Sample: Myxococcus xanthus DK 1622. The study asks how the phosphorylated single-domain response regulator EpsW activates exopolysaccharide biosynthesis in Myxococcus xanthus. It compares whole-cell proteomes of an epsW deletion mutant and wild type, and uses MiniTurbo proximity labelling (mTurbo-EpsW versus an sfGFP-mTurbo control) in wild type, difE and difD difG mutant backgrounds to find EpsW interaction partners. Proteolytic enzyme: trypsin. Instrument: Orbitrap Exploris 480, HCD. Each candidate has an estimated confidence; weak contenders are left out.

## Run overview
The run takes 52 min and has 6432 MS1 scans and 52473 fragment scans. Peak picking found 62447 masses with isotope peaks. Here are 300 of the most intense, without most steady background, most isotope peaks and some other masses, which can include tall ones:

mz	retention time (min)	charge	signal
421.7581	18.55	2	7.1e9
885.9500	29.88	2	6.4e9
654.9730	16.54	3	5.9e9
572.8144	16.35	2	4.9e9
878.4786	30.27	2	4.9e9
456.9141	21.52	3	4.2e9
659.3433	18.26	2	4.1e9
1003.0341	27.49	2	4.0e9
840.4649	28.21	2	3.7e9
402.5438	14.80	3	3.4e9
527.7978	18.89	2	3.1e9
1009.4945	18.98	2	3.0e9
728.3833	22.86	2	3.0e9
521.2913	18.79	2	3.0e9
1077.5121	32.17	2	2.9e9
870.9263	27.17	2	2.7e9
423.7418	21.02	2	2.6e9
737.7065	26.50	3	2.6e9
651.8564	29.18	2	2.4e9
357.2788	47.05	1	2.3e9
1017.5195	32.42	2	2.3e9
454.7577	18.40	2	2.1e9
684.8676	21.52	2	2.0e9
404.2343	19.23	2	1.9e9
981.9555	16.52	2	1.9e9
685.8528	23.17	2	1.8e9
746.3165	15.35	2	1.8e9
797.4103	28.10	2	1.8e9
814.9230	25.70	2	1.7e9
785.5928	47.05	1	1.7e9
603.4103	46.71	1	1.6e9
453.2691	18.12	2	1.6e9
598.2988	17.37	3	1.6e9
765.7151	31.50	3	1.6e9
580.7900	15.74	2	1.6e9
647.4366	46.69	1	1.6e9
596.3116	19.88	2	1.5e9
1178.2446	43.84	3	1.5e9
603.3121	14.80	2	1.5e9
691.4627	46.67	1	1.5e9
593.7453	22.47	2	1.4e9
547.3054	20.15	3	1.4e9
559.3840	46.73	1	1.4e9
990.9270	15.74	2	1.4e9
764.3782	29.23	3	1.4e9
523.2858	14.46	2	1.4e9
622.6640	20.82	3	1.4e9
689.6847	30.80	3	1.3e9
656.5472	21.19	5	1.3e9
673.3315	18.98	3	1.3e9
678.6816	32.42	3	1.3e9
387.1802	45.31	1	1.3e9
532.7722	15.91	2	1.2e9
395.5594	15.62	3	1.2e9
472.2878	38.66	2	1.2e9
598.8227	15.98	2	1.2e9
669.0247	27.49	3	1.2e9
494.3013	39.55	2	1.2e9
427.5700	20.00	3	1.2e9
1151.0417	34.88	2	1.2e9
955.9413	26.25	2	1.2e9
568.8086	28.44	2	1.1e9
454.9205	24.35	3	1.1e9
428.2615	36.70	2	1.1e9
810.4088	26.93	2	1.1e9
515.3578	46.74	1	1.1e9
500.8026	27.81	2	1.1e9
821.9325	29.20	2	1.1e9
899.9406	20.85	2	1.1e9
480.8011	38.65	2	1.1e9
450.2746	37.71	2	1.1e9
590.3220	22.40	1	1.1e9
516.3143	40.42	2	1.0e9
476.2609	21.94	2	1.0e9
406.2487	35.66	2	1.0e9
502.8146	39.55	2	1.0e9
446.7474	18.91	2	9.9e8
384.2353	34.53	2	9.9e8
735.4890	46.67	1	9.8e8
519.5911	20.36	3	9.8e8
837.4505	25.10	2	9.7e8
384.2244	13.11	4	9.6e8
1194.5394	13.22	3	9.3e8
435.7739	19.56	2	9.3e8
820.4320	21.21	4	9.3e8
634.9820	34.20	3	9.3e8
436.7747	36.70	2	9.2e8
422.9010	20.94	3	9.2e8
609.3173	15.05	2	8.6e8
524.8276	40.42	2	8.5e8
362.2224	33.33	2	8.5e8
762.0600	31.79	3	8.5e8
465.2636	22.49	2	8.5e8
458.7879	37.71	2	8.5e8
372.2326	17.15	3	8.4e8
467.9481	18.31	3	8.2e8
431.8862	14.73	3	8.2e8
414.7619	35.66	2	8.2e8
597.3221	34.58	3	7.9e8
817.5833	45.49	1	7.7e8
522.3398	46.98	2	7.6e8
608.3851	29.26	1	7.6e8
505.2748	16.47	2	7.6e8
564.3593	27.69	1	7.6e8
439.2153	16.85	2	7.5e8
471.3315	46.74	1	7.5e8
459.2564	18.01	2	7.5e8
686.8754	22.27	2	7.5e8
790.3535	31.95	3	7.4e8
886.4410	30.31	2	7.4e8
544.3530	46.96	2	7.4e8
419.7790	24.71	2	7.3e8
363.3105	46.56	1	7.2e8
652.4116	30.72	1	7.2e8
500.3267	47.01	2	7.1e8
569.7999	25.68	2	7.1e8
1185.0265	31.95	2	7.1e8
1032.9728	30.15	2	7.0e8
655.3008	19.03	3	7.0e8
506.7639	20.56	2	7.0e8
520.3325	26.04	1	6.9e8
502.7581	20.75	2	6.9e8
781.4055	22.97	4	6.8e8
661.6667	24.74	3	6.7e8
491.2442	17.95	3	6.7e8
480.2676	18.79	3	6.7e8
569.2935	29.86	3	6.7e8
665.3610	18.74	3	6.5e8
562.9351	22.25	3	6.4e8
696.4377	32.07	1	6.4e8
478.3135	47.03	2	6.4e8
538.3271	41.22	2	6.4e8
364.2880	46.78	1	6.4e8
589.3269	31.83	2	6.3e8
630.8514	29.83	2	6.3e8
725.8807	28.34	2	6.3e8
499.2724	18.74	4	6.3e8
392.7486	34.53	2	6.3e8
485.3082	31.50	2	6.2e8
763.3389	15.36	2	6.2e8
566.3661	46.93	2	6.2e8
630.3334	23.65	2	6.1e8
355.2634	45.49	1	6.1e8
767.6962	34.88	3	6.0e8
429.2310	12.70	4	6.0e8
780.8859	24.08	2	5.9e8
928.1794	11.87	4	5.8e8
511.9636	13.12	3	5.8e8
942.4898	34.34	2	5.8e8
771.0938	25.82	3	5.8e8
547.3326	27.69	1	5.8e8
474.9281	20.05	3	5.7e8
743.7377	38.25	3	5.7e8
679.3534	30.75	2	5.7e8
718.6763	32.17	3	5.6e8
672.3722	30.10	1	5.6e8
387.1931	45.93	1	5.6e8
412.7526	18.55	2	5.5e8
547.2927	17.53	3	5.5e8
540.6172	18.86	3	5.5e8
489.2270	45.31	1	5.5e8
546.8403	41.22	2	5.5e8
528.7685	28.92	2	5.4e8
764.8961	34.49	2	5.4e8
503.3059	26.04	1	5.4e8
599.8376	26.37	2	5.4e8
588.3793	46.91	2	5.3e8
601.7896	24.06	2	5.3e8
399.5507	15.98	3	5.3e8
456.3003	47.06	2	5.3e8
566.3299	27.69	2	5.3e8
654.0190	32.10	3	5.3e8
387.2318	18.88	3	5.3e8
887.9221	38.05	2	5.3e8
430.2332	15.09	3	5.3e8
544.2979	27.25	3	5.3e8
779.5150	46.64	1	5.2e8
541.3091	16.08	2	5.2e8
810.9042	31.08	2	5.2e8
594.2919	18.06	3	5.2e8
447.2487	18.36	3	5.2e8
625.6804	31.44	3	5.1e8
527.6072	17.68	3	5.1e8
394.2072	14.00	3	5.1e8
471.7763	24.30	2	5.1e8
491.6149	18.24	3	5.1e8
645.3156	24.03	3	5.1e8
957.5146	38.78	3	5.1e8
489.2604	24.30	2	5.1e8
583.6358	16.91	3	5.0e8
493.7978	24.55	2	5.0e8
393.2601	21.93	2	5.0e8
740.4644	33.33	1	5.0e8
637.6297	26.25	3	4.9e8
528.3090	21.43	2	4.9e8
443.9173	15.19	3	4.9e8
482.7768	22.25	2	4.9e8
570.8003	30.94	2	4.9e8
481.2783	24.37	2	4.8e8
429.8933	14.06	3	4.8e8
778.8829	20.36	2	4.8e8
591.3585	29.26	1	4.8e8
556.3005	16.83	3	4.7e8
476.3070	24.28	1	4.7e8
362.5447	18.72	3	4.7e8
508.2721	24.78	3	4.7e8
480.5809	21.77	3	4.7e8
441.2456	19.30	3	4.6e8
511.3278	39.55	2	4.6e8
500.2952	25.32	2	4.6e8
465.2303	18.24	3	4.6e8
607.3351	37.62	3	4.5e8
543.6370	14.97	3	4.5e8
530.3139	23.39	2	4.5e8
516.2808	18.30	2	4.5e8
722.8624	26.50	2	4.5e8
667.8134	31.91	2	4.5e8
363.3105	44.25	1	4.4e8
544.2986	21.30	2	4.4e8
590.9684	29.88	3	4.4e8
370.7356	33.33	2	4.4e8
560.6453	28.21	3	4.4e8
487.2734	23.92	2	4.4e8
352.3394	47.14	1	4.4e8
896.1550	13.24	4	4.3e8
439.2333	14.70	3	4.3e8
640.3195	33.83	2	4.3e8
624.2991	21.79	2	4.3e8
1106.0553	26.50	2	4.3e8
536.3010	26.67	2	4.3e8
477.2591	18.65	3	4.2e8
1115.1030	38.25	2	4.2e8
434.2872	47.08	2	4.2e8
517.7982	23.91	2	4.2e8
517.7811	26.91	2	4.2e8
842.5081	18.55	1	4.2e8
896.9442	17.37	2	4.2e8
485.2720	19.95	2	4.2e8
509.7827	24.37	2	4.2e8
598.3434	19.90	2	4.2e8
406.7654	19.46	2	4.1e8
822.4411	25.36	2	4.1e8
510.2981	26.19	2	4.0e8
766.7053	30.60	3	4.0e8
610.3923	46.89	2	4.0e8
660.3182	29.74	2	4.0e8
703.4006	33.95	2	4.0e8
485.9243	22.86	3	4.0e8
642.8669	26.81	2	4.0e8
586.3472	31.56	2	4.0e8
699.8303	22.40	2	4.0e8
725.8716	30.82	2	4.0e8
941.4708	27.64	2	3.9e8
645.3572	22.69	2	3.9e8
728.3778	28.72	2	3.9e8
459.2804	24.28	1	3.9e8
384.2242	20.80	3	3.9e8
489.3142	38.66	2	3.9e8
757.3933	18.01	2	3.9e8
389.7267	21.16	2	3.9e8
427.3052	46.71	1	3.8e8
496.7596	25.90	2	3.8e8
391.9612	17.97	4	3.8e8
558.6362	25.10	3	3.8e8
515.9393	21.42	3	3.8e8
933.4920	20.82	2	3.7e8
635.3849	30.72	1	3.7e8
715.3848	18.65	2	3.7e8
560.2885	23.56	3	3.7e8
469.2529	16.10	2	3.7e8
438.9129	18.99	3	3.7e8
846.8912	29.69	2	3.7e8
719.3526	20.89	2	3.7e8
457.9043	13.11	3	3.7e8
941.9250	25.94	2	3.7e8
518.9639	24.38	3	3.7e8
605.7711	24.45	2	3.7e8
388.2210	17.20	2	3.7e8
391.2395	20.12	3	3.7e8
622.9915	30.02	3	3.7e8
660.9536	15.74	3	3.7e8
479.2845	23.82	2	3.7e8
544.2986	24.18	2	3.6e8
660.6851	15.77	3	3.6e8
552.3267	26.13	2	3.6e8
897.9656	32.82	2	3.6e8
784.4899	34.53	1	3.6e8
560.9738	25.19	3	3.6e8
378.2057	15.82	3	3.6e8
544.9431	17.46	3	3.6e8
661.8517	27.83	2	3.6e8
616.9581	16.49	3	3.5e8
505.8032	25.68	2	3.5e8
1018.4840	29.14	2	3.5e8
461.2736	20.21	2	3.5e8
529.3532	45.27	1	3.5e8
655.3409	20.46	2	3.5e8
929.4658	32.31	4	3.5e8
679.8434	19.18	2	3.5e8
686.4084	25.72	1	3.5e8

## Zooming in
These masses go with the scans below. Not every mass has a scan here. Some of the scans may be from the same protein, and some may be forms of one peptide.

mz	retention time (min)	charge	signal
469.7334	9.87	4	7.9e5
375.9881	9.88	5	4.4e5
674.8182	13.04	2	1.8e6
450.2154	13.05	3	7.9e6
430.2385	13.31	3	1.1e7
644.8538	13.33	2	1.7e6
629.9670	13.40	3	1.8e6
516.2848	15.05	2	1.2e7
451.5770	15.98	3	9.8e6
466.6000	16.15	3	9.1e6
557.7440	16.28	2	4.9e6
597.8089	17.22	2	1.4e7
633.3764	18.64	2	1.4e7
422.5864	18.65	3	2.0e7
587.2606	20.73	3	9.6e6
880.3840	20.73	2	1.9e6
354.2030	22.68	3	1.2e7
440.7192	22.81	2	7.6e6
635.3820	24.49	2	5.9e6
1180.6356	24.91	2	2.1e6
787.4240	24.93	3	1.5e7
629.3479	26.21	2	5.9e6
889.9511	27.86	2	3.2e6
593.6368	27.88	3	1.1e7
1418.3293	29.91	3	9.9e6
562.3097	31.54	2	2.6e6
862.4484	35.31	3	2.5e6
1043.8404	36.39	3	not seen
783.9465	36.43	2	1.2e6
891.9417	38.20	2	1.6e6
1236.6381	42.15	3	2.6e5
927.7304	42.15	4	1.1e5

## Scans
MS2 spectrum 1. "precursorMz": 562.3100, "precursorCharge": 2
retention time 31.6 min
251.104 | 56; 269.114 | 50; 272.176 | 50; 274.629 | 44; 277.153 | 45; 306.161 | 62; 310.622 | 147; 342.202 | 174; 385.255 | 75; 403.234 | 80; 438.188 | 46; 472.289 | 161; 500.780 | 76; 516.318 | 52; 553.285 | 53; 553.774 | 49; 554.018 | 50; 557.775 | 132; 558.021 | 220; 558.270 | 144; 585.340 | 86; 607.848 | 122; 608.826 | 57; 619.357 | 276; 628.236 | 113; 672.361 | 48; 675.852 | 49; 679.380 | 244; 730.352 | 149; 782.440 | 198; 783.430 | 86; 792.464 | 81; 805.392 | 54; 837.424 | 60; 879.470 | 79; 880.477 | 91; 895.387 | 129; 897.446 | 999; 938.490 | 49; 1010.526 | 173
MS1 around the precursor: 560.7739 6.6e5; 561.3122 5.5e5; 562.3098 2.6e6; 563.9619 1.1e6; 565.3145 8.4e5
Call: LLDYFSPLR (secure)
From: Peptidyl-dipeptidase A (MXAN_3581, Q1D6F2)
Labelled peaks: 897.446 is y7, 619.357 is y5, 342.202 is b3, 1010.526 is y8, 472.289 is y4, 385.255 is y3

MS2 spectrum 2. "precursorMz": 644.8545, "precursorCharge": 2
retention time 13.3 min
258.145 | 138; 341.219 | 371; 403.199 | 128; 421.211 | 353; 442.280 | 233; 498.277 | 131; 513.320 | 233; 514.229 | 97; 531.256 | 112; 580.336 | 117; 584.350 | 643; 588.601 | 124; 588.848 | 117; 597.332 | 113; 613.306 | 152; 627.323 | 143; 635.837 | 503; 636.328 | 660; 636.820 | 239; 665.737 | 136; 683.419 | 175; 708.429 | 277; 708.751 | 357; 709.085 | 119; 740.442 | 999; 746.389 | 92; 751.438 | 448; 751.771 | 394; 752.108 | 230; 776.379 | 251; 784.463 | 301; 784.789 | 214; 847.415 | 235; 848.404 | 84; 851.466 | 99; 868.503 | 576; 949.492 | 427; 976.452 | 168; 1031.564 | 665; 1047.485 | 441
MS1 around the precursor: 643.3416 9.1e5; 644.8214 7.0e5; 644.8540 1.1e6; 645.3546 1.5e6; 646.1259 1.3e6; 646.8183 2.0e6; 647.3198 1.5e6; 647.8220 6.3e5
Call: EKYQGVAAPVAR (secure)
From: Peptidyl-dipeptidase A (MXAN_3581, Q1D6F2)
Labelled peaks: 740.442 is y8, 1031.564 is y10, 584.350 is y6, 868.503 is y9, 635.837 is precursor-H2O^2+, 421.211 is b3, 776.379 is b7, 847.415 is b8, 442.280 is y4, 513.320 is y5, 683.419 is y7, 258.145 is b2, 403.199 is b3-H2O, 580.336 is y11^2+, 531.256 is b4-H2O, 851.466 is y9-NH3
Likely interfering peptide: QLAEAYDVHSR, charge 2, m/z 644.82; its peaks: 498.277 is y4, 613.306 is y5, 976.452 is y8, 1047.485 is y9

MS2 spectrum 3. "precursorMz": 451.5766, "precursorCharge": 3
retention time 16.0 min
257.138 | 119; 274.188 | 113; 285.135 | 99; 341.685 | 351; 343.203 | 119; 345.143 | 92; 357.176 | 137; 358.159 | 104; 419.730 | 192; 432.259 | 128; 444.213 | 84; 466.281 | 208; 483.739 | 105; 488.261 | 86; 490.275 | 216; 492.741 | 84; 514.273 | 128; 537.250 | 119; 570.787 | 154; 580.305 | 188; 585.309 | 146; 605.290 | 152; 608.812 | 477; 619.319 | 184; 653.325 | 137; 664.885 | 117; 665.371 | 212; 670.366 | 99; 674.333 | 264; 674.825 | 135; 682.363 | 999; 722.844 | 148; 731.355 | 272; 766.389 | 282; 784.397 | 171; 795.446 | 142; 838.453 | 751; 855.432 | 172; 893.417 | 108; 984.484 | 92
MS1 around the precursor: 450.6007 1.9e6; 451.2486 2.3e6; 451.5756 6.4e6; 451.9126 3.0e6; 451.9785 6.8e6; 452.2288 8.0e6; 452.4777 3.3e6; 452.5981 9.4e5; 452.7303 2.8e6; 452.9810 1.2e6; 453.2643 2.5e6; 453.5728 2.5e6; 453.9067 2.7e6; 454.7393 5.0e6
Call: LVGVEAGGHGLDTK (probable)
From: Tryptophan synthase beta chain (trpB, Q1CZH3)
Labelled peaks: 766.389 is y8-H2O, 665.371 is b8-H2O, 855.432 is y9, 784.397 is y8, 570.787 is y12^2+, 653.325 is y6-NH3, 483.739 is y10-H2O^2+, 984.484 is y10, 492.741 is y10^2+
Likely interfering peptide: VTNEIIPATTHR, charge 3, m/z 451.25; its peaks: 444.213 is b4, 514.273 is y4, 585.309 is y5, 682.363 is y6, 795.446 is y7

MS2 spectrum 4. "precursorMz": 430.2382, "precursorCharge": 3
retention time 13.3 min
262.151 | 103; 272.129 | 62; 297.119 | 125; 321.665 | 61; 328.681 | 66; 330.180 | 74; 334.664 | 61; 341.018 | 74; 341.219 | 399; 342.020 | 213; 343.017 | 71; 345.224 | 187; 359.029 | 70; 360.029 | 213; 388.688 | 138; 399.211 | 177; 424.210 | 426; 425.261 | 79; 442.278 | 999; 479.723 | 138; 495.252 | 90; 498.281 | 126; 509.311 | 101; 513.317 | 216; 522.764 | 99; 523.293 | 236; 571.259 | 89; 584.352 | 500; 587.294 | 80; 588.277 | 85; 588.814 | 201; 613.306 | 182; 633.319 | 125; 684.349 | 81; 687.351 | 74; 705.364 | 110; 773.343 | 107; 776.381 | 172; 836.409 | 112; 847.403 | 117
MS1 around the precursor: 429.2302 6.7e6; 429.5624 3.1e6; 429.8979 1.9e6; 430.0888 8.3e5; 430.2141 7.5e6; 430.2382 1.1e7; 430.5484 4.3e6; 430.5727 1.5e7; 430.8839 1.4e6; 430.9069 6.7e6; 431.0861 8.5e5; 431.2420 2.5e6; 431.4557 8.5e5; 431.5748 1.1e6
The same neutral mass as scan 2, in a different charge state and at about the same time. Recurring here: scan 2's b7, y4, y5 and y6.
Call: EKYQGVAAPVAR (probable)
From: Peptidyl-dipeptidase A (MXAN_3581, Q1D6F2)
Labelled peaks: 442.278 is y4, 584.352 is y6, 513.317 is y5, 345.224 is y3, 776.381 is b7, 705.364 is b6, 588.277 is b5-H2O, 687.351 is b6-H2O
Likely interfering peptide: QLAEAYDVHSR, charge 3, m/z 430.21; its peaks: 262.151 is y2, 399.211 is y3, 498.281 is y4, 613.306 is y5, 847.403 is y7

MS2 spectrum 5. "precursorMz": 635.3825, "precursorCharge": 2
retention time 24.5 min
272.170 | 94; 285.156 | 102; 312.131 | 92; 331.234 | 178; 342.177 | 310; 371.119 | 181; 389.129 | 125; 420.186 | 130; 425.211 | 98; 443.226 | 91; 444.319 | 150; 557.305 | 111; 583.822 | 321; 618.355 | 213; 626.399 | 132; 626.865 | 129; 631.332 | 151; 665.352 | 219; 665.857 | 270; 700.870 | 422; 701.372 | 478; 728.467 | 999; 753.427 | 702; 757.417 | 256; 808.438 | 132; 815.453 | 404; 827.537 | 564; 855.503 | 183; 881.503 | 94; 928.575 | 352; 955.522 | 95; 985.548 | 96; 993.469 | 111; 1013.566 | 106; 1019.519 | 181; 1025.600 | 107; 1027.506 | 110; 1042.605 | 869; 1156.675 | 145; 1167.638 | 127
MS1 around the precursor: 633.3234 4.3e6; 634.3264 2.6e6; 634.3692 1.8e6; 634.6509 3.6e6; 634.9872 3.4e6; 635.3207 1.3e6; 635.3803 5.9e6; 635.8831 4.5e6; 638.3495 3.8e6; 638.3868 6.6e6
Call: INNTVGQVLLAK (secure)
From: Tryptophan synthase beta chain (trpB, Q1CZH3)
Labelled peaks: 728.467 is y7, 827.537 is y8, 928.575 is y9, 342.177 is b3, 331.234 is y3, 444.319 is y4, 1156.675 is y11, 808.438 is b8-H2O, 626.865 is precursor-NH3^2+, 1025.600 is y10-NH3, 285.156 is int(VGQ), 425.211 is b4-H2O, 443.226 is b4

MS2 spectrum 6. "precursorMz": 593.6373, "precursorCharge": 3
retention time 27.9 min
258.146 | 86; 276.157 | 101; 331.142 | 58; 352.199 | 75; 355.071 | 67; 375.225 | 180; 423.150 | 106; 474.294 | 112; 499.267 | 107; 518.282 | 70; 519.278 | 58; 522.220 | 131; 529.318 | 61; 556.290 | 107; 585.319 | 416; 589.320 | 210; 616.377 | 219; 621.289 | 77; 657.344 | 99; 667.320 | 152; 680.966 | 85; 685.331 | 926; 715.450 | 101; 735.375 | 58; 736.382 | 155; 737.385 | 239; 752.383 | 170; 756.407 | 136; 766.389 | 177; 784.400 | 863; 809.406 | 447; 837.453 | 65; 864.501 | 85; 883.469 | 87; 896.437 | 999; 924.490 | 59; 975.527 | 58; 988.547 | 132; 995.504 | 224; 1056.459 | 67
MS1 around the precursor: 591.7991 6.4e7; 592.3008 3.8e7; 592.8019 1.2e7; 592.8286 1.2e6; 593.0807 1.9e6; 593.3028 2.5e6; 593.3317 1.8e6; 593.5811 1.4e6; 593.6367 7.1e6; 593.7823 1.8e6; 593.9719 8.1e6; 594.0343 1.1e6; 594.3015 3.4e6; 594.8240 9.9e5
Call: HTIFGEVVSGYDVVEK (secure)
From: Peptidyl-prolyl cis-trans isomerase (MXAN_1176, Q1DD37)
Labelled peaks: 896.437 is y8, 685.331 is b6, 784.400 is b7, 809.406 is y7, 995.504 is y9, 589.320 is y5, 375.225 is y3, 766.389 is b7-H2O, 752.383 is y6, 667.320 is b6-H2O, 756.407 is a7, 474.294 is y4, 556.290 is b5, 499.267 is b4, 423.150 is int(SGYD), 276.157 is y2, 883.469 is b8, 258.146 is y2-H2O, 352.199 is b3

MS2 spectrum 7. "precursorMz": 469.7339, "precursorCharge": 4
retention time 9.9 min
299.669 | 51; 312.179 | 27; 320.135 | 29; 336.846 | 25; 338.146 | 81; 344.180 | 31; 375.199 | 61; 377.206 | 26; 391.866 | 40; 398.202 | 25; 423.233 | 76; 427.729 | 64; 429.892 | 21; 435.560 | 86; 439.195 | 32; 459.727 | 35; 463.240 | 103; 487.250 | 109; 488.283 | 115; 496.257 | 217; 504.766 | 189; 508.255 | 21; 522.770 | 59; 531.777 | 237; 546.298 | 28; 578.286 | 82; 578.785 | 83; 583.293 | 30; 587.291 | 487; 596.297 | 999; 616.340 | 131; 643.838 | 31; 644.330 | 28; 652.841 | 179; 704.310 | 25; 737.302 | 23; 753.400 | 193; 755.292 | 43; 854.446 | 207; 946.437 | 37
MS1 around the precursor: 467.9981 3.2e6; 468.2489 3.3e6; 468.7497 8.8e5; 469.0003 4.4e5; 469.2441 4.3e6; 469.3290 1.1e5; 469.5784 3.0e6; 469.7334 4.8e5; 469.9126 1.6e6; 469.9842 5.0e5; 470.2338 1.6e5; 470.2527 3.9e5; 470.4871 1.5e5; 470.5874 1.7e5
Call: GALHEC[Carbamidomethyl]SIYGNKDAGKR (probable)
From: Peptidyl-dipeptidase A (MXAN_3581, Q1D6F2)
Labelled peaks: 496.257 is y9-NH3^2+, 504.766 is y9^2+, 423.233 is y8^2+, 583.293 is y15^3+, 546.298 is y5, 336.846 is y9^3+, 737.302 is b7-H2O, 508.255 is b5
Likely interfering peptide: TLEAHTHQLEAR, charge 3, m/z 469.24; its peaks: 344.180 is b3, 375.199 is y3, 488.283 is y4, 616.340 is y5, 753.400 is y6, 854.446 is y7

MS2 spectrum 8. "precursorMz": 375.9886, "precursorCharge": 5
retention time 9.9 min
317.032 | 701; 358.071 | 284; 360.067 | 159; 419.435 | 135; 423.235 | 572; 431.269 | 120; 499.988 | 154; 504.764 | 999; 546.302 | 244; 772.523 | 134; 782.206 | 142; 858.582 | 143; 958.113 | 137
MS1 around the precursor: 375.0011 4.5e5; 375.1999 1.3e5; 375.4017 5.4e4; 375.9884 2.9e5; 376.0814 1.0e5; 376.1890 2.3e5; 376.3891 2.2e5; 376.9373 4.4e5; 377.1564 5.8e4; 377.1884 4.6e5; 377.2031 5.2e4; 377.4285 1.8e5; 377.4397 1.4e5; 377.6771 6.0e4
Same neutral mass as scan 7, at another charge and at about the same time. Recurring here: scan 7's y5, y8^2+ and y9^2+.
Call: GALHEC[Carbamidomethyl]SIYGNKDAGKR (probable)
From: Peptidyl-dipeptidase A (MXAN_3581, Q1D6F2)
Labelled peaks: 504.764 is y9^2+, 423.235 is y8^2+, 546.302 is y5, 431.269 is y4

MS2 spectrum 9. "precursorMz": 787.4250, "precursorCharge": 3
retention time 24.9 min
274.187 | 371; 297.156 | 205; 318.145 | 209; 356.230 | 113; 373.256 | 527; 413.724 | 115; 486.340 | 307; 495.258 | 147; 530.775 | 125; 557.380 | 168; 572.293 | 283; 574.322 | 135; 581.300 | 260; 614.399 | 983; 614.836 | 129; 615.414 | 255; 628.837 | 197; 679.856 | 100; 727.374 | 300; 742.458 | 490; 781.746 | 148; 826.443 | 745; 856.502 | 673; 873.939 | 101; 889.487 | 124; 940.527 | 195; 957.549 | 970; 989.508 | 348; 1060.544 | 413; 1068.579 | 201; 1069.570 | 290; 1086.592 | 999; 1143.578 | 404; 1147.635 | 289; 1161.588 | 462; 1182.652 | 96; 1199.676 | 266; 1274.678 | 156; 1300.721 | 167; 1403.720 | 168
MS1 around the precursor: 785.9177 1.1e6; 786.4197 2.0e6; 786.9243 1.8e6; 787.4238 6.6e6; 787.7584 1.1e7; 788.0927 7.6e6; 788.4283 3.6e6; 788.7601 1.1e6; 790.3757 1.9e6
Call: KVQAGQDVYATLETNQGAIVVR (secure)
From: Peptidyl-prolyl cis-trans isomerase (MXAN_1176, Q1DD37)
Labelled peaks: 1086.592 is y10, 614.399 is y6, 957.549 is y9, 826.443 is b8, 856.502 is y8, 373.256 is y3, 742.458 is y7, 1161.588 is b11, 1060.544 is b10, 1143.578 is b11-H2O, 274.187 is y2, 989.508 is b9, 486.340 is y4, 727.374 is b7, 1069.570 is y10-NH3, 572.293 is b11-H2O^2+, 1199.676 is y11, 581.300 is b11^2+, 1068.579 is y10-H2O, 628.837 is b12-H2O^2+, 940.527 is y9-NH3, 1403.720 is b13, 557.380 is y5, 1300.721 is y12, 1274.678 is b12, 781.746 is precursor-NH3^3+, 495.258 is b9^2+, 530.775 is b10^2+, 413.724 is b8^2+, 356.230 is b3, 873.939 is b16^2+, 1182.652 is y11-NH3

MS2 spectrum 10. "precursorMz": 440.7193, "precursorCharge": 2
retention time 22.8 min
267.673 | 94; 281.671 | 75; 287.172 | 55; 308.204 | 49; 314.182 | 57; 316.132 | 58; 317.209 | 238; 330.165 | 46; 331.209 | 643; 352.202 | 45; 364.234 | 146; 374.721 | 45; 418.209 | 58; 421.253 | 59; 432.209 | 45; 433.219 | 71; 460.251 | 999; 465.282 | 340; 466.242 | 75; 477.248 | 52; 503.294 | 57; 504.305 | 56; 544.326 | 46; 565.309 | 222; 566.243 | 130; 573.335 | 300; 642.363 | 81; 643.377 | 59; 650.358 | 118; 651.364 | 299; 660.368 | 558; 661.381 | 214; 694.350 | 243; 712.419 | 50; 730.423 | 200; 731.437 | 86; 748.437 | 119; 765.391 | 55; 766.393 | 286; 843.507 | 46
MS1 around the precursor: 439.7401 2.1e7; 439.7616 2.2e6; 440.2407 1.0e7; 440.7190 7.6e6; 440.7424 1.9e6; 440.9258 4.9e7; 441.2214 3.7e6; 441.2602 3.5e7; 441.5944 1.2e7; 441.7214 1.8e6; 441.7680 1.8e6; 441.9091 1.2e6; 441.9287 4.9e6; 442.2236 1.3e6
Call: WEVFSGR (probable)
From: Peptidyl-dipeptidase A (MXAN_3581, Q1D6F2)
Labelled peaks: 694.350 is y6, 565.309 is y5, 466.242 is y4, 316.132 is b2, 432.209 is precursor-NH3^2+
Likely interfering peptide: LIHTPVSLEVGR, charge 3, m/z 440.93; its peaks: 331.209 is y3, 364.234 is b3, 460.251 is y4, 465.282 is b4, 573.335 is y5, 660.368 is y6, 748.437 is b7

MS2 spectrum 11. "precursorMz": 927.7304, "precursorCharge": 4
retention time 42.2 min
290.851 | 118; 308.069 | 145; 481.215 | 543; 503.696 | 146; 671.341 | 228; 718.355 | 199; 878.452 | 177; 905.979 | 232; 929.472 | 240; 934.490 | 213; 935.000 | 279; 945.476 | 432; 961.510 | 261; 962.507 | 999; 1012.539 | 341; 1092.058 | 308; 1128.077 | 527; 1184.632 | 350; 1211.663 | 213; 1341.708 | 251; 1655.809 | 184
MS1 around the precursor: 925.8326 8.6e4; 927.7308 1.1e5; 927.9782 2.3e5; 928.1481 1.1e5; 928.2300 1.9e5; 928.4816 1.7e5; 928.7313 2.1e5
Call: TQAQAAFGGLPDAIIAC[Carbamidomethyl]VGGGSNAIGVLHPFIGDASVR (uncertain)
From: Tryptophan synthase beta chain (trpB, Q1CZH3), if the peptide is right
Labelled peaks: 962.507 is y20^2+, 945.476 is b10, 1092.058 is y22^2+, 961.510 is y9, 1211.663 is y11, 718.355 is b7

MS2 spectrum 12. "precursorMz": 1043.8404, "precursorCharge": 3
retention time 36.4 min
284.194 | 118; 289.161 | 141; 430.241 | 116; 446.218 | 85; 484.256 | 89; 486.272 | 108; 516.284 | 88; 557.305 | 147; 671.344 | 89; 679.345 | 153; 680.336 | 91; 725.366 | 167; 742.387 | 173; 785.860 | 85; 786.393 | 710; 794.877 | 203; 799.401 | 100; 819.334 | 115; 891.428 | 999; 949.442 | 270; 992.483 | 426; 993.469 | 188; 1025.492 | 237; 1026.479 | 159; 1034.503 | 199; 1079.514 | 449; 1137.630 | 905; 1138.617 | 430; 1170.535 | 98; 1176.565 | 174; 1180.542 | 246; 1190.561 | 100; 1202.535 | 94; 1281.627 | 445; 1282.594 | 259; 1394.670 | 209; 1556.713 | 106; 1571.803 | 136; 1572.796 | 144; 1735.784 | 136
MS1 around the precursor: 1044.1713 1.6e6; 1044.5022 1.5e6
Call: GLLAMANAGPGTN[Deamidated]GSQFFITTSTPDYLNNR (uncertain); else GLLAMANAGPGTNGSQFFITTSTPDYLNNR isolated at M+1 (outside chance)
The 1 Da shift has two readings: isotope or deamidation.
From: Peptidyl-prolyl cis-trans isomerase (MXAN_1176, Q1DD37)
Labelled peaks (first sequence): 891.428 is y7, 1079.514 is y9, 1281.627 is y11, 992.483 is y8, 1180.542 is y10, 1394.670 is y12, 742.387 is b8, 725.366 is b8-NH3, 679.345 is y5, 557.305 is b6, 289.161 is y2, 1735.784 is b18, 284.194 is b3, 486.272 is b5, 799.401 is b9, 671.344 is b7, 516.284 is y4, 446.218 is y7^2+

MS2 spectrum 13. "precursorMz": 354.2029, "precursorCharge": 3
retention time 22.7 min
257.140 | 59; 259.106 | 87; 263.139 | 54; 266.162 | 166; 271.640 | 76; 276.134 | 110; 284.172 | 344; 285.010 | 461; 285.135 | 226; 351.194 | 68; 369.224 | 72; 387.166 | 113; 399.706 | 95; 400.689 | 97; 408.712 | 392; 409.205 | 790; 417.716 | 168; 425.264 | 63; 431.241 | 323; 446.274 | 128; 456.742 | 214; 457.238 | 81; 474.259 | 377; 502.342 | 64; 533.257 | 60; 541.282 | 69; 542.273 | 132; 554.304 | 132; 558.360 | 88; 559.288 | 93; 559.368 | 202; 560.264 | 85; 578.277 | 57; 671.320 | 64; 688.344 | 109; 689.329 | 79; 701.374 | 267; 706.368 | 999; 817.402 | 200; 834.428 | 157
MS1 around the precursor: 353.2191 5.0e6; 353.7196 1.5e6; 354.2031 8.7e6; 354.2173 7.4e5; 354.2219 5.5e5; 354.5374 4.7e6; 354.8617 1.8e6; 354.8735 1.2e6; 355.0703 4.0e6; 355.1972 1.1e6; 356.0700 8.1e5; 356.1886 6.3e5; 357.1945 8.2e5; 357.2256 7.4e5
Call: ILQFQFHK (secure)
From: Peptidyl-dipeptidase A (MXAN_3581, Q1D6F2)
Labelled peaks: 706.368 is y5, 409.205 is y6-NH3^2+, 474.259 is y7^2+, 284.172 is y2, 431.241 is y3, 285.135 is int(FH), 817.402 is y6-NH3, 417.716 is y6^2+, 266.162 is y2-H2O, 834.428 is y6, 542.273 is y4-NH3, 276.134 is int(QF), 560.264 is int(FQFH), 271.640 is y4-NH3^2+, 257.140 is int(FH-CO)

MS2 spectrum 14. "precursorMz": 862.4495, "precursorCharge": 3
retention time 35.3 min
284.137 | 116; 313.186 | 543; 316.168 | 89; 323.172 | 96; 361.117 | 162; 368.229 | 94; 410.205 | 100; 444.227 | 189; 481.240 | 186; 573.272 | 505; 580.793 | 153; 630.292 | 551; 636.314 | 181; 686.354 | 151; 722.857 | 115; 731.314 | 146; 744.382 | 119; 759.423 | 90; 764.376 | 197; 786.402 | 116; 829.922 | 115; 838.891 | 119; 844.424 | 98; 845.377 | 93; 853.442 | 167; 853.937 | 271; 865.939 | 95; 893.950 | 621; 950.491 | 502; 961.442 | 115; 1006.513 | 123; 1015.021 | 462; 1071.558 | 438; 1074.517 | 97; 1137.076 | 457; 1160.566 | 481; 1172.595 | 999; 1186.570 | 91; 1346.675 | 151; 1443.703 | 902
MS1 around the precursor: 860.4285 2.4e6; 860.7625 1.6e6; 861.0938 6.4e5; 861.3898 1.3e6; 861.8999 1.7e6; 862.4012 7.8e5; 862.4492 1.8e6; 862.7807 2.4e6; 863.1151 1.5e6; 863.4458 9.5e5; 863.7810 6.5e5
Call: LQAMLELGASKPWPDALQAMTGTR (secure)
From: Peptidyl-dipeptidase A (MXAN_3581, Q1D6F2)
Labelled peaks: 1172.595 is y22^2+, 1443.703 is y13, 893.950 is y17^2+, 313.186 is b3, 950.491 is y18^2+, 1160.566 is y11, 1015.021 is y19^2+, 1137.076 is y21^2+, 1071.558 is y20^2+, 764.376 is y7, 444.227 is b4, 636.314 is y6, 580.793 is y11^2+, 686.354 is b6, 1006.513 is y19-NH3^2+, 786.402 is y14^2+, 284.137 is int(PW), 829.922 is y15^2+, 316.168 is int(AML)

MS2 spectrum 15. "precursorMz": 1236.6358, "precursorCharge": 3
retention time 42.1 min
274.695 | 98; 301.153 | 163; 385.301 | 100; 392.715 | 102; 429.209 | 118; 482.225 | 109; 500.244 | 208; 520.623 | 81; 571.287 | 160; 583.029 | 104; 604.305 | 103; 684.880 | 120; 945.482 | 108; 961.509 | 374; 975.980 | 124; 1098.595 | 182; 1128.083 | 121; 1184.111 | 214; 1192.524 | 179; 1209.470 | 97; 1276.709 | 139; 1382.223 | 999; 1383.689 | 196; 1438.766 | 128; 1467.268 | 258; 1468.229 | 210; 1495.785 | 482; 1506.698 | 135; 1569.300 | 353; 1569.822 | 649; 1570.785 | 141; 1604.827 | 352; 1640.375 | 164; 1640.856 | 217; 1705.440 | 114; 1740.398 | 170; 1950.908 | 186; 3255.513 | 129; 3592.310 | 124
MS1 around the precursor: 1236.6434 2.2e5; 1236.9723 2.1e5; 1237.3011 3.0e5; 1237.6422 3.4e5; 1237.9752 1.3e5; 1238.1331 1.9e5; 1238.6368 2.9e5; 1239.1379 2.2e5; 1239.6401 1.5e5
Call: TQAQAAFGGLPDAIIAC[Carbamidomethyl]VGGGSNAIGVLHPFIGDASVR (probable)
From: Tryptophan synthase beta chain (trpB, Q1CZH3)
Labelled peaks: 1382.223 is y28^2+, 1495.785 is y31^2+, 961.509 is y9, 1569.300 is y32^2+, 1604.827 is y33^2+, 1467.268 is y30^2+, 1184.111 is y24^2+, 500.244 is b5, 1640.375 is y34^2+, 301.153 is b3, 571.287 is b6, 1438.766 is y29^2+, 429.209 is b4, 945.482 is b10, 604.305 is y6

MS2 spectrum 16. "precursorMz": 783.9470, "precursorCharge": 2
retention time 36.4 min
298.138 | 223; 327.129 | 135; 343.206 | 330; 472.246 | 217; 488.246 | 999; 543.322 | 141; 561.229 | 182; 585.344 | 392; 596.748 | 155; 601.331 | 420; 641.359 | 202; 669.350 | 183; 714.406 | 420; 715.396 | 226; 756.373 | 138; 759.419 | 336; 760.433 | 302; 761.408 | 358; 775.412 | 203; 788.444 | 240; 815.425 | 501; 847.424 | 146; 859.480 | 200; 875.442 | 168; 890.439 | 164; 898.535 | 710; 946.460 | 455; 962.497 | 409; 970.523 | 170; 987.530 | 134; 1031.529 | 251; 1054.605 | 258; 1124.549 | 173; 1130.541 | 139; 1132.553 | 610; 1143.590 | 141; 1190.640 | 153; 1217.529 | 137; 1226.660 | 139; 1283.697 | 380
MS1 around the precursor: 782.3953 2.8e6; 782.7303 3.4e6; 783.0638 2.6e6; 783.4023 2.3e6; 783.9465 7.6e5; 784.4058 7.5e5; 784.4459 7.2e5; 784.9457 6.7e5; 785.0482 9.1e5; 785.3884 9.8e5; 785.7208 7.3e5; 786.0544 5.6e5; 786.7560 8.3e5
Call: LGIGGDGVLALLPSER (probable)
From: Diaminopimelate epimerase (dapF, Q1D2B4)
Labelled peaks: 488.246 is y4, 898.535 is y8, 601.331 is y5, 714.406 is y6, 1283.697 is y13, 1054.605 is y10, 641.359 is a8, 669.350 is b8, 1226.660 is y12

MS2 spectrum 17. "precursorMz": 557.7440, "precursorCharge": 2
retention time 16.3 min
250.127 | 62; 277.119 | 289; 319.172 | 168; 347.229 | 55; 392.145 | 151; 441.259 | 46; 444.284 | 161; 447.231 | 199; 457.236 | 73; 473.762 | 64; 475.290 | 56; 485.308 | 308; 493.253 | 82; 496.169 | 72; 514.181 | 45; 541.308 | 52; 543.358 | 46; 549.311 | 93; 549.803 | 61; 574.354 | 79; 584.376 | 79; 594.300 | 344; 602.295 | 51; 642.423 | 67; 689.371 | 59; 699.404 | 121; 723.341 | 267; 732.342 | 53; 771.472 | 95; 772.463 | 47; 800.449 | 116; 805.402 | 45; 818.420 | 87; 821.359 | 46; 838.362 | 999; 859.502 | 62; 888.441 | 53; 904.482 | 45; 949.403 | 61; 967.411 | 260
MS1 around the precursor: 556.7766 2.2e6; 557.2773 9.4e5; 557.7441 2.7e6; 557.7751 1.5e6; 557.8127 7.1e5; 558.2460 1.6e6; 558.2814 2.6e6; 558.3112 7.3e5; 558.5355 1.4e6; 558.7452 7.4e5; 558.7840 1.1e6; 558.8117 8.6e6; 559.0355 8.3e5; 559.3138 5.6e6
Call: FEDEFQSGR (secure)
From: Peptidyl-prolyl cis-trans isomerase (MXAN_1176, Q1DD37)
Labelled peaks: 838.362 is y7, 594.300 is y5, 277.119 is b2, 723.341 is y6, 967.411 is y8, 447.231 is y4, 319.172 is y3, 392.145 is b3, 949.403 is y8-H2O
Likely interfering peptide: EGETDVPAGLK, charge 2, m/z 558.28; its peaks: 485.308 is y5, 584.376 is y6, 699.404 is y7, 800.449 is y8

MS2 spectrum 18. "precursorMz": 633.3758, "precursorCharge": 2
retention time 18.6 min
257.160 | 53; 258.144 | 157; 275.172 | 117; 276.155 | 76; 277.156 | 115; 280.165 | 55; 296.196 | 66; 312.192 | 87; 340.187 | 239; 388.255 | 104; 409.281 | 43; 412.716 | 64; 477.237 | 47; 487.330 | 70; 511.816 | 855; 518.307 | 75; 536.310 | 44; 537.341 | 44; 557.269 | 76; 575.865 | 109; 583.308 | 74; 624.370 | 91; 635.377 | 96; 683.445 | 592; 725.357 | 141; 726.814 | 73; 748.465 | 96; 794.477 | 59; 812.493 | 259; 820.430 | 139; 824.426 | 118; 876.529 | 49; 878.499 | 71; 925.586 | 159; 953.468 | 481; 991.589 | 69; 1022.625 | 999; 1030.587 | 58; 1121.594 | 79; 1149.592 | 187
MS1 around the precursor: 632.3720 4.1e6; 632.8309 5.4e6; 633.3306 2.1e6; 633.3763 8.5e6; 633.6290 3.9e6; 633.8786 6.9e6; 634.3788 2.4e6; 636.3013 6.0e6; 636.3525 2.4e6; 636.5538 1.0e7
Call: DKPLEPVVIQK (secure)
From: Peptidyl-prolyl cis-trans isomerase (MXAN_1176, Q1DD37)
Labelled peaks: 1022.625 is y9, 511.816 is y9^2+, 683.445 is y6, 812.493 is y7, 340.187 is int(PLE), 258.144 is y2-NH3, 275.172 is y2, 575.865 is y10^2+, 388.255 is y3, 635.377 is int(PLEPVV), 624.370 is precursor-H2O^2+, 583.308 is b5, 878.499 is b8, 487.330 is y4, 991.589 is b9, 296.196 is int(PVV), 794.477 is y7-H2O, 257.160 is y2-H2O, 536.310 is int(PLEPV), 537.341 is int(PVVIQ), 409.281 is int(PVVI)
Likely interfering peptide: REAAEPAVEPVP, charge 2, m/z 632.83; its peaks: 312.192 is y3, 557.269 is b5, 725.357 is b7, 824.426 is b8, 953.468 is b9, 1149.592 is b11

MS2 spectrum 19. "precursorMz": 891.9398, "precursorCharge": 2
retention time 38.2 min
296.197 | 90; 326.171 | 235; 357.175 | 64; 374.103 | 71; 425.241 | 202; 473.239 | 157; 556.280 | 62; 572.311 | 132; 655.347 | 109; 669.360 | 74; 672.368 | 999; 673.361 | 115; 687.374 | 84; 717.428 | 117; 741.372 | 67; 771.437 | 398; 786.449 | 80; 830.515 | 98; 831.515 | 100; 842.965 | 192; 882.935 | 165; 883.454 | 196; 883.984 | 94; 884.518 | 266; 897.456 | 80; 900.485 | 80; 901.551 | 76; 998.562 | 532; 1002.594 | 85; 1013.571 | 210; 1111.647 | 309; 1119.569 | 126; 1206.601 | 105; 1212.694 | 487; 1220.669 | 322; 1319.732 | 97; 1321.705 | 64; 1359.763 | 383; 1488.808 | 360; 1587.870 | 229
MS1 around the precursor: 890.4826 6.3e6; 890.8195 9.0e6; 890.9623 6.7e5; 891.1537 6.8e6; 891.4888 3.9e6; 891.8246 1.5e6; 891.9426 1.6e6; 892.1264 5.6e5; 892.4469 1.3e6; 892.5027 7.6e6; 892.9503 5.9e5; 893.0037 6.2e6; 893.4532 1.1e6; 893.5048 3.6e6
Call: QM[Oxidation]DATPLLDYFSPLR (uncertain)
From: Peptidyl-dipeptidase A (MXAN_3581, Q1D6F2), if the peptide is right
Labelled peaks: 1220.669 is y10, 882.935 is precursor-H2O^2+, 897.456 is y7, 374.103 is b3-NH3, 1321.705 is y11
Likely interfering peptide: VPVEFTLNLVPESLAR, charge 2, m/z 892.50; its peaks: 296.197 is b3, 425.241 is b4, 572.311 is b5, 672.368 is y6, 771.437 is y7, 884.518 is y8, 900.485 is b8, 998.562 is y9, 1013.571 is b9, 1111.647 is y10, 1212.694 is y11, 1359.763 is y12, 1488.808 is y13, 1587.870 is y14

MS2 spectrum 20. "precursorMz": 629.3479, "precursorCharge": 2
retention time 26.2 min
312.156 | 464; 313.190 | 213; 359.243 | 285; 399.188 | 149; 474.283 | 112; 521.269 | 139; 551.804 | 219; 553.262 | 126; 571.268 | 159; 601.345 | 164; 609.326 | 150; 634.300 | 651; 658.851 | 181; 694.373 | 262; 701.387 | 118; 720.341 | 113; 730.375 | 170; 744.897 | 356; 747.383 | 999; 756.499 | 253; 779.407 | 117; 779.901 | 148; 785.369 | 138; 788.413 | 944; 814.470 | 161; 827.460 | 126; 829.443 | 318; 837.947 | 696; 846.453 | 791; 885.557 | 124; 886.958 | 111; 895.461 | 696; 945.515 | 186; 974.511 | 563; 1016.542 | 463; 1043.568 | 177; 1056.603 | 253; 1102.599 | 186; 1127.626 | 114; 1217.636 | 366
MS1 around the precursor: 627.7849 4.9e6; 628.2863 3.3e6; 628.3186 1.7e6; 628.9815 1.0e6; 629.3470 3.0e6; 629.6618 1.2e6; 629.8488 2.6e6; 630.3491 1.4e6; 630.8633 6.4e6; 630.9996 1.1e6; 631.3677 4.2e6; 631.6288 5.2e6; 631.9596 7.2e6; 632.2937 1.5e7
Call: LQAMLELGASKP (probable)
From: Peptidyl-dipeptidase A (MXAN_3581, Q1D6F2)
Labelled peaks: 1016.542 is y10, 313.190 is b3, 945.515 is y9, 814.470 is y8, 701.387 is y7

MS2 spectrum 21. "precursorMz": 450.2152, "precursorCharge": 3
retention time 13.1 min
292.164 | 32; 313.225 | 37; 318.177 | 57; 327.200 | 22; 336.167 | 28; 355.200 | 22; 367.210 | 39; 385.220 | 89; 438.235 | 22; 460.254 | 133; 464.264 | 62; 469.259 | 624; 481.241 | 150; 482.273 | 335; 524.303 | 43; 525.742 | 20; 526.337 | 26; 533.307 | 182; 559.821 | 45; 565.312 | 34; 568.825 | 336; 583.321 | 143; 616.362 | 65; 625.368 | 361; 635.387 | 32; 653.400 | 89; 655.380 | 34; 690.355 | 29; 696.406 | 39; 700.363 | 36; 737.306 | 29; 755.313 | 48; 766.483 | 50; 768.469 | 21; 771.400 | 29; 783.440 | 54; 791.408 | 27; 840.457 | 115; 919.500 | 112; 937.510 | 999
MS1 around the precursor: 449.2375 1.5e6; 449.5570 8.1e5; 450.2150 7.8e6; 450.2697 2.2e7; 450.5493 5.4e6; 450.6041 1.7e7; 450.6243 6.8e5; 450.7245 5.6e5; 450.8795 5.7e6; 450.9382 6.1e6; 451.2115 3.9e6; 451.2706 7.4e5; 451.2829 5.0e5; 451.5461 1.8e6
Call: GALHEC[Carbamidomethyl]SIYGNK (probable)
From: Peptidyl-dipeptidase A (MXAN_3581, Q1D6F2)
Labelled peaks: 481.241 is y4, 318.177 is y3, 755.313 is b7, 737.306 is b7-H2O

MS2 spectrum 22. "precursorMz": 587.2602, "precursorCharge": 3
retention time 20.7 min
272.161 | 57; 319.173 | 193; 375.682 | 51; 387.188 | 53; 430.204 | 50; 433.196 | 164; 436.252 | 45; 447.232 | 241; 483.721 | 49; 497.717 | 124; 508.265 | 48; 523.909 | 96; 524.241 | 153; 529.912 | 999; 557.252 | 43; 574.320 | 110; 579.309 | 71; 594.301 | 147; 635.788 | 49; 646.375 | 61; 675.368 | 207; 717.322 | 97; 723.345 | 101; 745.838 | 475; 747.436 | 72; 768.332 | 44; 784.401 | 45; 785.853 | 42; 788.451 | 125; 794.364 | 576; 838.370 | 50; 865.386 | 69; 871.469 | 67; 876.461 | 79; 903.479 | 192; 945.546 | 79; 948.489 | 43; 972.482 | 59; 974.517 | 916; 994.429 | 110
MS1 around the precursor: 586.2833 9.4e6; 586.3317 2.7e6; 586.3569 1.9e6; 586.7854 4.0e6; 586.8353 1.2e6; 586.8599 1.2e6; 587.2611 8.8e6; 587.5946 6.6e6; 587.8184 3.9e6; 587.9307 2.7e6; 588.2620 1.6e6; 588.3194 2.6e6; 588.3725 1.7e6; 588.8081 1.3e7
Relative to scan 17, the neutral mass is about 645.29 Da heavier. Recurring here: that scan's y3, y4, y5, y6 and y7.
Call: GDPGYRFEDEFQSGR (secure)
From: Peptidyl-prolyl cis-trans isomerase (MXAN_1176, Q1DD37)
Labelled peaks: 529.912 is y13^3+, 794.364 is y13^2+, 745.838 is y12^2+, 447.232 is y4, 319.173 is y3, 594.301 is y5, 723.345 is y6, 717.322 is y11^2+, 430.204 is y4-NH3, 838.370 is y7, 785.853 is y13-NH3^2+
Likely interfering peptide: TVADLTGQLEK, charge 2, m/z 587.82; its peaks: 272.161 is b3, 387.188 is b4, 574.320 is y5, 675.368 is y6, 788.451 is y7, 903.479 is y8, 974.517 is y9

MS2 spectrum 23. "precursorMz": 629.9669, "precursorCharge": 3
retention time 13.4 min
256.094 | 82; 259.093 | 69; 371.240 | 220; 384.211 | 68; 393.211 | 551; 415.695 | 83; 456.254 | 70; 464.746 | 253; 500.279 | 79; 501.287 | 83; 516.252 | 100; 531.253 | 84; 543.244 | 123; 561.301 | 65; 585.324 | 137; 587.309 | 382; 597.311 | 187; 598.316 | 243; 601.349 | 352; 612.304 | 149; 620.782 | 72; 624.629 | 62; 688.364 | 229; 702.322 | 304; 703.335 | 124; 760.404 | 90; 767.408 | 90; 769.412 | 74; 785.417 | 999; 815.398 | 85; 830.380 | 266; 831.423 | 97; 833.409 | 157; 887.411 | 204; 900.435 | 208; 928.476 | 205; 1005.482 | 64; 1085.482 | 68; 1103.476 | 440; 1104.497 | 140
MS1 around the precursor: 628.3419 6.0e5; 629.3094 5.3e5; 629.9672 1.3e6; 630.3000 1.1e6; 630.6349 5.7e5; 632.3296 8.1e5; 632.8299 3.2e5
Call: VRAEMDQGTDPTSEPVR (secure)
From: Albicidin resistance domain protein (MXAN_6741, Q1CXL5)
Labelled peaks: 785.417 is y7, 393.211 is y7^2+, 1103.476 is b10, 587.309 is y5, 702.322 is b6, 830.380 is b7, 688.364 is y6, 371.240 is y3, 900.435 is y8, 887.411 is b8, 543.244 is b10-H2O^2+, 767.408 is y7-H2O, 415.695 is b7^2+, 500.279 is y4, 456.254 is b4, 384.211 is y7-H2O^2+, 1085.482 is b10-H2O

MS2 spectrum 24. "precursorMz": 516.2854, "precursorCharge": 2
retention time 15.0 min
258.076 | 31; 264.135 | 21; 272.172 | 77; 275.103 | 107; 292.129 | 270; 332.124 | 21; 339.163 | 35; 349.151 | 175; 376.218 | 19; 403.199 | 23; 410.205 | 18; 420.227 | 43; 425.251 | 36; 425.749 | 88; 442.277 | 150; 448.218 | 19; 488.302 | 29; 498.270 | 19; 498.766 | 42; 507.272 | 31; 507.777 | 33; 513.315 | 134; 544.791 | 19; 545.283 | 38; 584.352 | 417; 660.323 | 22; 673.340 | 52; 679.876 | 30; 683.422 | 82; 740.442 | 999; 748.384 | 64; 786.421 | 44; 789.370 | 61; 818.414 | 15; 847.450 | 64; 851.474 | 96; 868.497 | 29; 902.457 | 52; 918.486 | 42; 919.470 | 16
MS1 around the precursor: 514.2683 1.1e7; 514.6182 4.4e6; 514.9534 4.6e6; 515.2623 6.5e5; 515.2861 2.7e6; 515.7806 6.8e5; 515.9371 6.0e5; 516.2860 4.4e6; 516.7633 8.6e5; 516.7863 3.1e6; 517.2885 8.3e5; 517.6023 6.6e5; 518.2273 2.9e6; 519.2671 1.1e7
Compared with scan 4, this peptide measures about 257.14 Da lighter. Recurring here: that scan's y4, y5 and y6. Moved by the same mass: that scan's b6 to 448.218 (b4 here).
Call: YQGVAAPVAR (secure)
From: Peptidyl-dipeptidase A (MXAN_3581, Q1D6F2)
Labelled peaks: 740.442 is y8, 584.352 is y6, 292.129 is b2, 349.151 is b3, 442.277 is y4, 513.315 is y5, 275.103 is b2-NH3, 851.474 is y9-NH3, 683.422 is y7, 786.421 is b8, 420.227 is a4, 425.251 is y4-NH3, 507.777 is precursor-NH3^2+, 868.497 is y9, 332.124 is b3-NH3, 264.135 is a2, 448.218 is b4

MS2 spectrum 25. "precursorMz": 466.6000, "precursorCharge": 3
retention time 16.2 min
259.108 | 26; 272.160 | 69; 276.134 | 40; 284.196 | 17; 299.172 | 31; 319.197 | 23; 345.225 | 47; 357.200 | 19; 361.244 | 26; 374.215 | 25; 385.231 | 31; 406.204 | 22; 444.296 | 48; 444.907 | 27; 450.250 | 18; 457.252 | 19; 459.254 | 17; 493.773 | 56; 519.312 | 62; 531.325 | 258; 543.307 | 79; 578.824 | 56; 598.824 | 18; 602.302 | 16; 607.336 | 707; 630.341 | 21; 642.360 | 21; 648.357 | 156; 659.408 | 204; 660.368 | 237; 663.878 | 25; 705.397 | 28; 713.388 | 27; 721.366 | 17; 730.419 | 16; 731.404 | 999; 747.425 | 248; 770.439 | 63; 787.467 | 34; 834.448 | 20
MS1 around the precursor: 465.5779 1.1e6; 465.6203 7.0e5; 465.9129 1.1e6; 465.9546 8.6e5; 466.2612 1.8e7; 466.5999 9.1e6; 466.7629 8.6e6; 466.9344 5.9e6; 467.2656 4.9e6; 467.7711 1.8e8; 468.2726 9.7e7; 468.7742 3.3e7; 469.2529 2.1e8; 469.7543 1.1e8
Call: ALGAVVRPVESGSR (probable)
From: Tryptophan synthase beta chain (trpB, Q1CZH3)
Labelled peaks: 607.336 is y12^2+, 543.307 is y10^2+, 578.824 is y11^2+, 493.773 is y9^2+, 663.878 is y13^2+, 406.204 is y4, 598.824 is y12-NH3^2+
Likely interfering peptide: SIAESVVAR, charge 2, m/z 466.26; its peaks: 272.160 is b3, 345.225 is y3, 531.325 is y5, 660.368 is y6, 731.404 is y7

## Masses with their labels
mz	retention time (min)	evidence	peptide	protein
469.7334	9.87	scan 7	GALHEC[Carbamidomethyl]SIYGNKDAGKR	Peptidyl-dipeptidase A (Q1D6F2)
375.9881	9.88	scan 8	GALHEC[Carbamidomethyl]SIYGNKDAGKR	Peptidyl-dipeptidase A (Q1D6F2)
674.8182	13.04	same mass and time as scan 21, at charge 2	GALHEC[Carbamidomethyl]SIYGNK	Peptidyl-dipeptidase A (Q1D6F2)
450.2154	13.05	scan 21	GALHEC[Carbamidomethyl]SIYGNK	Peptidyl-dipeptidase A (Q1D6F2)
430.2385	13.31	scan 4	EKYQGVAAPVAR	Peptidyl-dipeptidase A (Q1D6F2)
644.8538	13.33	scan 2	EKYQGVAAPVAR	Peptidyl-dipeptidase A (Q1D6F2)
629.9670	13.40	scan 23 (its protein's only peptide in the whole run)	VRAEMDQGTDPTSEPVR	Albicidin resistance domain protein (Q1CXL5) (rests on one peptide)
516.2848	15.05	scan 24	YQGVAAPVAR	Peptidyl-dipeptidase A (Q1D6F2)
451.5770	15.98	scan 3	LVGVEAGGHGLDTK	trpB
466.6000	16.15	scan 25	ALGAVVRPVESGSR	trpB
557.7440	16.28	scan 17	FEDEFQSGR	Peptidyl-prolyl cis-trans isomerase (Q1DD37)
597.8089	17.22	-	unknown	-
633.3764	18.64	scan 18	DKPLEPVVIQK	Peptidyl-prolyl cis-trans isomerase (Q1DD37)
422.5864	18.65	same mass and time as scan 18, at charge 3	DKPLEPVVIQK	Peptidyl-prolyl cis-trans isomerase (Q1DD37)
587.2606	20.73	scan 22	GDPGYRFEDEFQSGR	Peptidyl-prolyl cis-trans isomerase (Q1DD37)
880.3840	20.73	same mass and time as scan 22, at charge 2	GDPGYRFEDEFQSGR	Peptidyl-prolyl cis-trans isomerase (Q1DD37)
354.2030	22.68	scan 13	ILQFQFHK	Peptidyl-dipeptidase A (Q1D6F2)
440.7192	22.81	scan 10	WEVFSGR	Peptidyl-dipeptidase A (Q1D6F2)
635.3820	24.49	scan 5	INNTVGQVLLAK	trpB
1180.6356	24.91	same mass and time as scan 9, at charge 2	KVQAGQDVYATLETNQGAIVVR	Peptidyl-prolyl cis-trans isomerase (Q1DD37)
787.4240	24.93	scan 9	KVQAGQDVYATLETNQGAIVVR	Peptidyl-prolyl cis-trans isomerase (Q1DD37)
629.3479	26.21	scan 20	LQAMLELGASKP	Peptidyl-dipeptidase A (Q1D6F2)
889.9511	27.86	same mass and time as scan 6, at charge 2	HTIFGEVVSGYDVVEK	Peptidyl-prolyl cis-trans isomerase (Q1DD37)
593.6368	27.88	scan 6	HTIFGEVVSGYDVVEK	Peptidyl-prolyl cis-trans isomerase (Q1DD37)
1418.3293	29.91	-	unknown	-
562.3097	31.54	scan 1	LLDYFSPLR	Peptidyl-dipeptidase A (Q1D6F2)
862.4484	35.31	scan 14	LQAMLELGASKPWPDALQAMTGTR	Peptidyl-dipeptidase A (Q1D6F2)
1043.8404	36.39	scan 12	GLLAMANAGPGTN[Deamidated]GSQFFITTSTPDYLNNR (uncertain)	Peptidyl-prolyl cis-trans isomerase (Q1DD37)
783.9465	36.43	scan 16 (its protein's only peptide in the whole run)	LGIGGDGVLALLPSER	dapF (rests on one peptide)
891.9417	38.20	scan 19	QM[Oxidation]DATPLLDYFSPLR (uncertain)	Peptidyl-dipeptidase A (Q1D6F2), if the peptide is right
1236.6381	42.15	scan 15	TQAQAAFGGLPDAIIAC[Carbamidomethyl]VGGGSNAIGVLHPFIGDASVR	trpB
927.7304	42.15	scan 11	TQAQAAFGGLPDAIIAC[Carbamidomethyl]VGGGSNAIGVLHPFIGDASVR (uncertain)	trpB, if the peptide is right

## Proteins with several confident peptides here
- Scans 1, 2, 4, 7, 8, 10, 13, 14, 20, 21 and 24: 9 peptides of Peptidyl-dipeptidase A (MXAN_3581, Q1D6F2). These scans cover residues 479-485, 500-511, 538-545, 555-595 and 602-610 of its 624 residues. Scan 19 may belong here too.
- Scans 3, 5, 15 and 25: 4 peptides of Tryptophan synthase beta chain (trpB, Q1CZH3). These scans cover residues 90-101, 153-166 and 216-267 of its 401 residues. Scan 11 may belong here too.
- Scans 6, 9, 12, 17, 18 and 22: 6 peptides of Peptidyl-prolyl cis-trans isomerase (MXAN_1176, Q1DD37). These scans cover residues 66-87, 150-164, 170-215 and 225-235 of its 248 residues.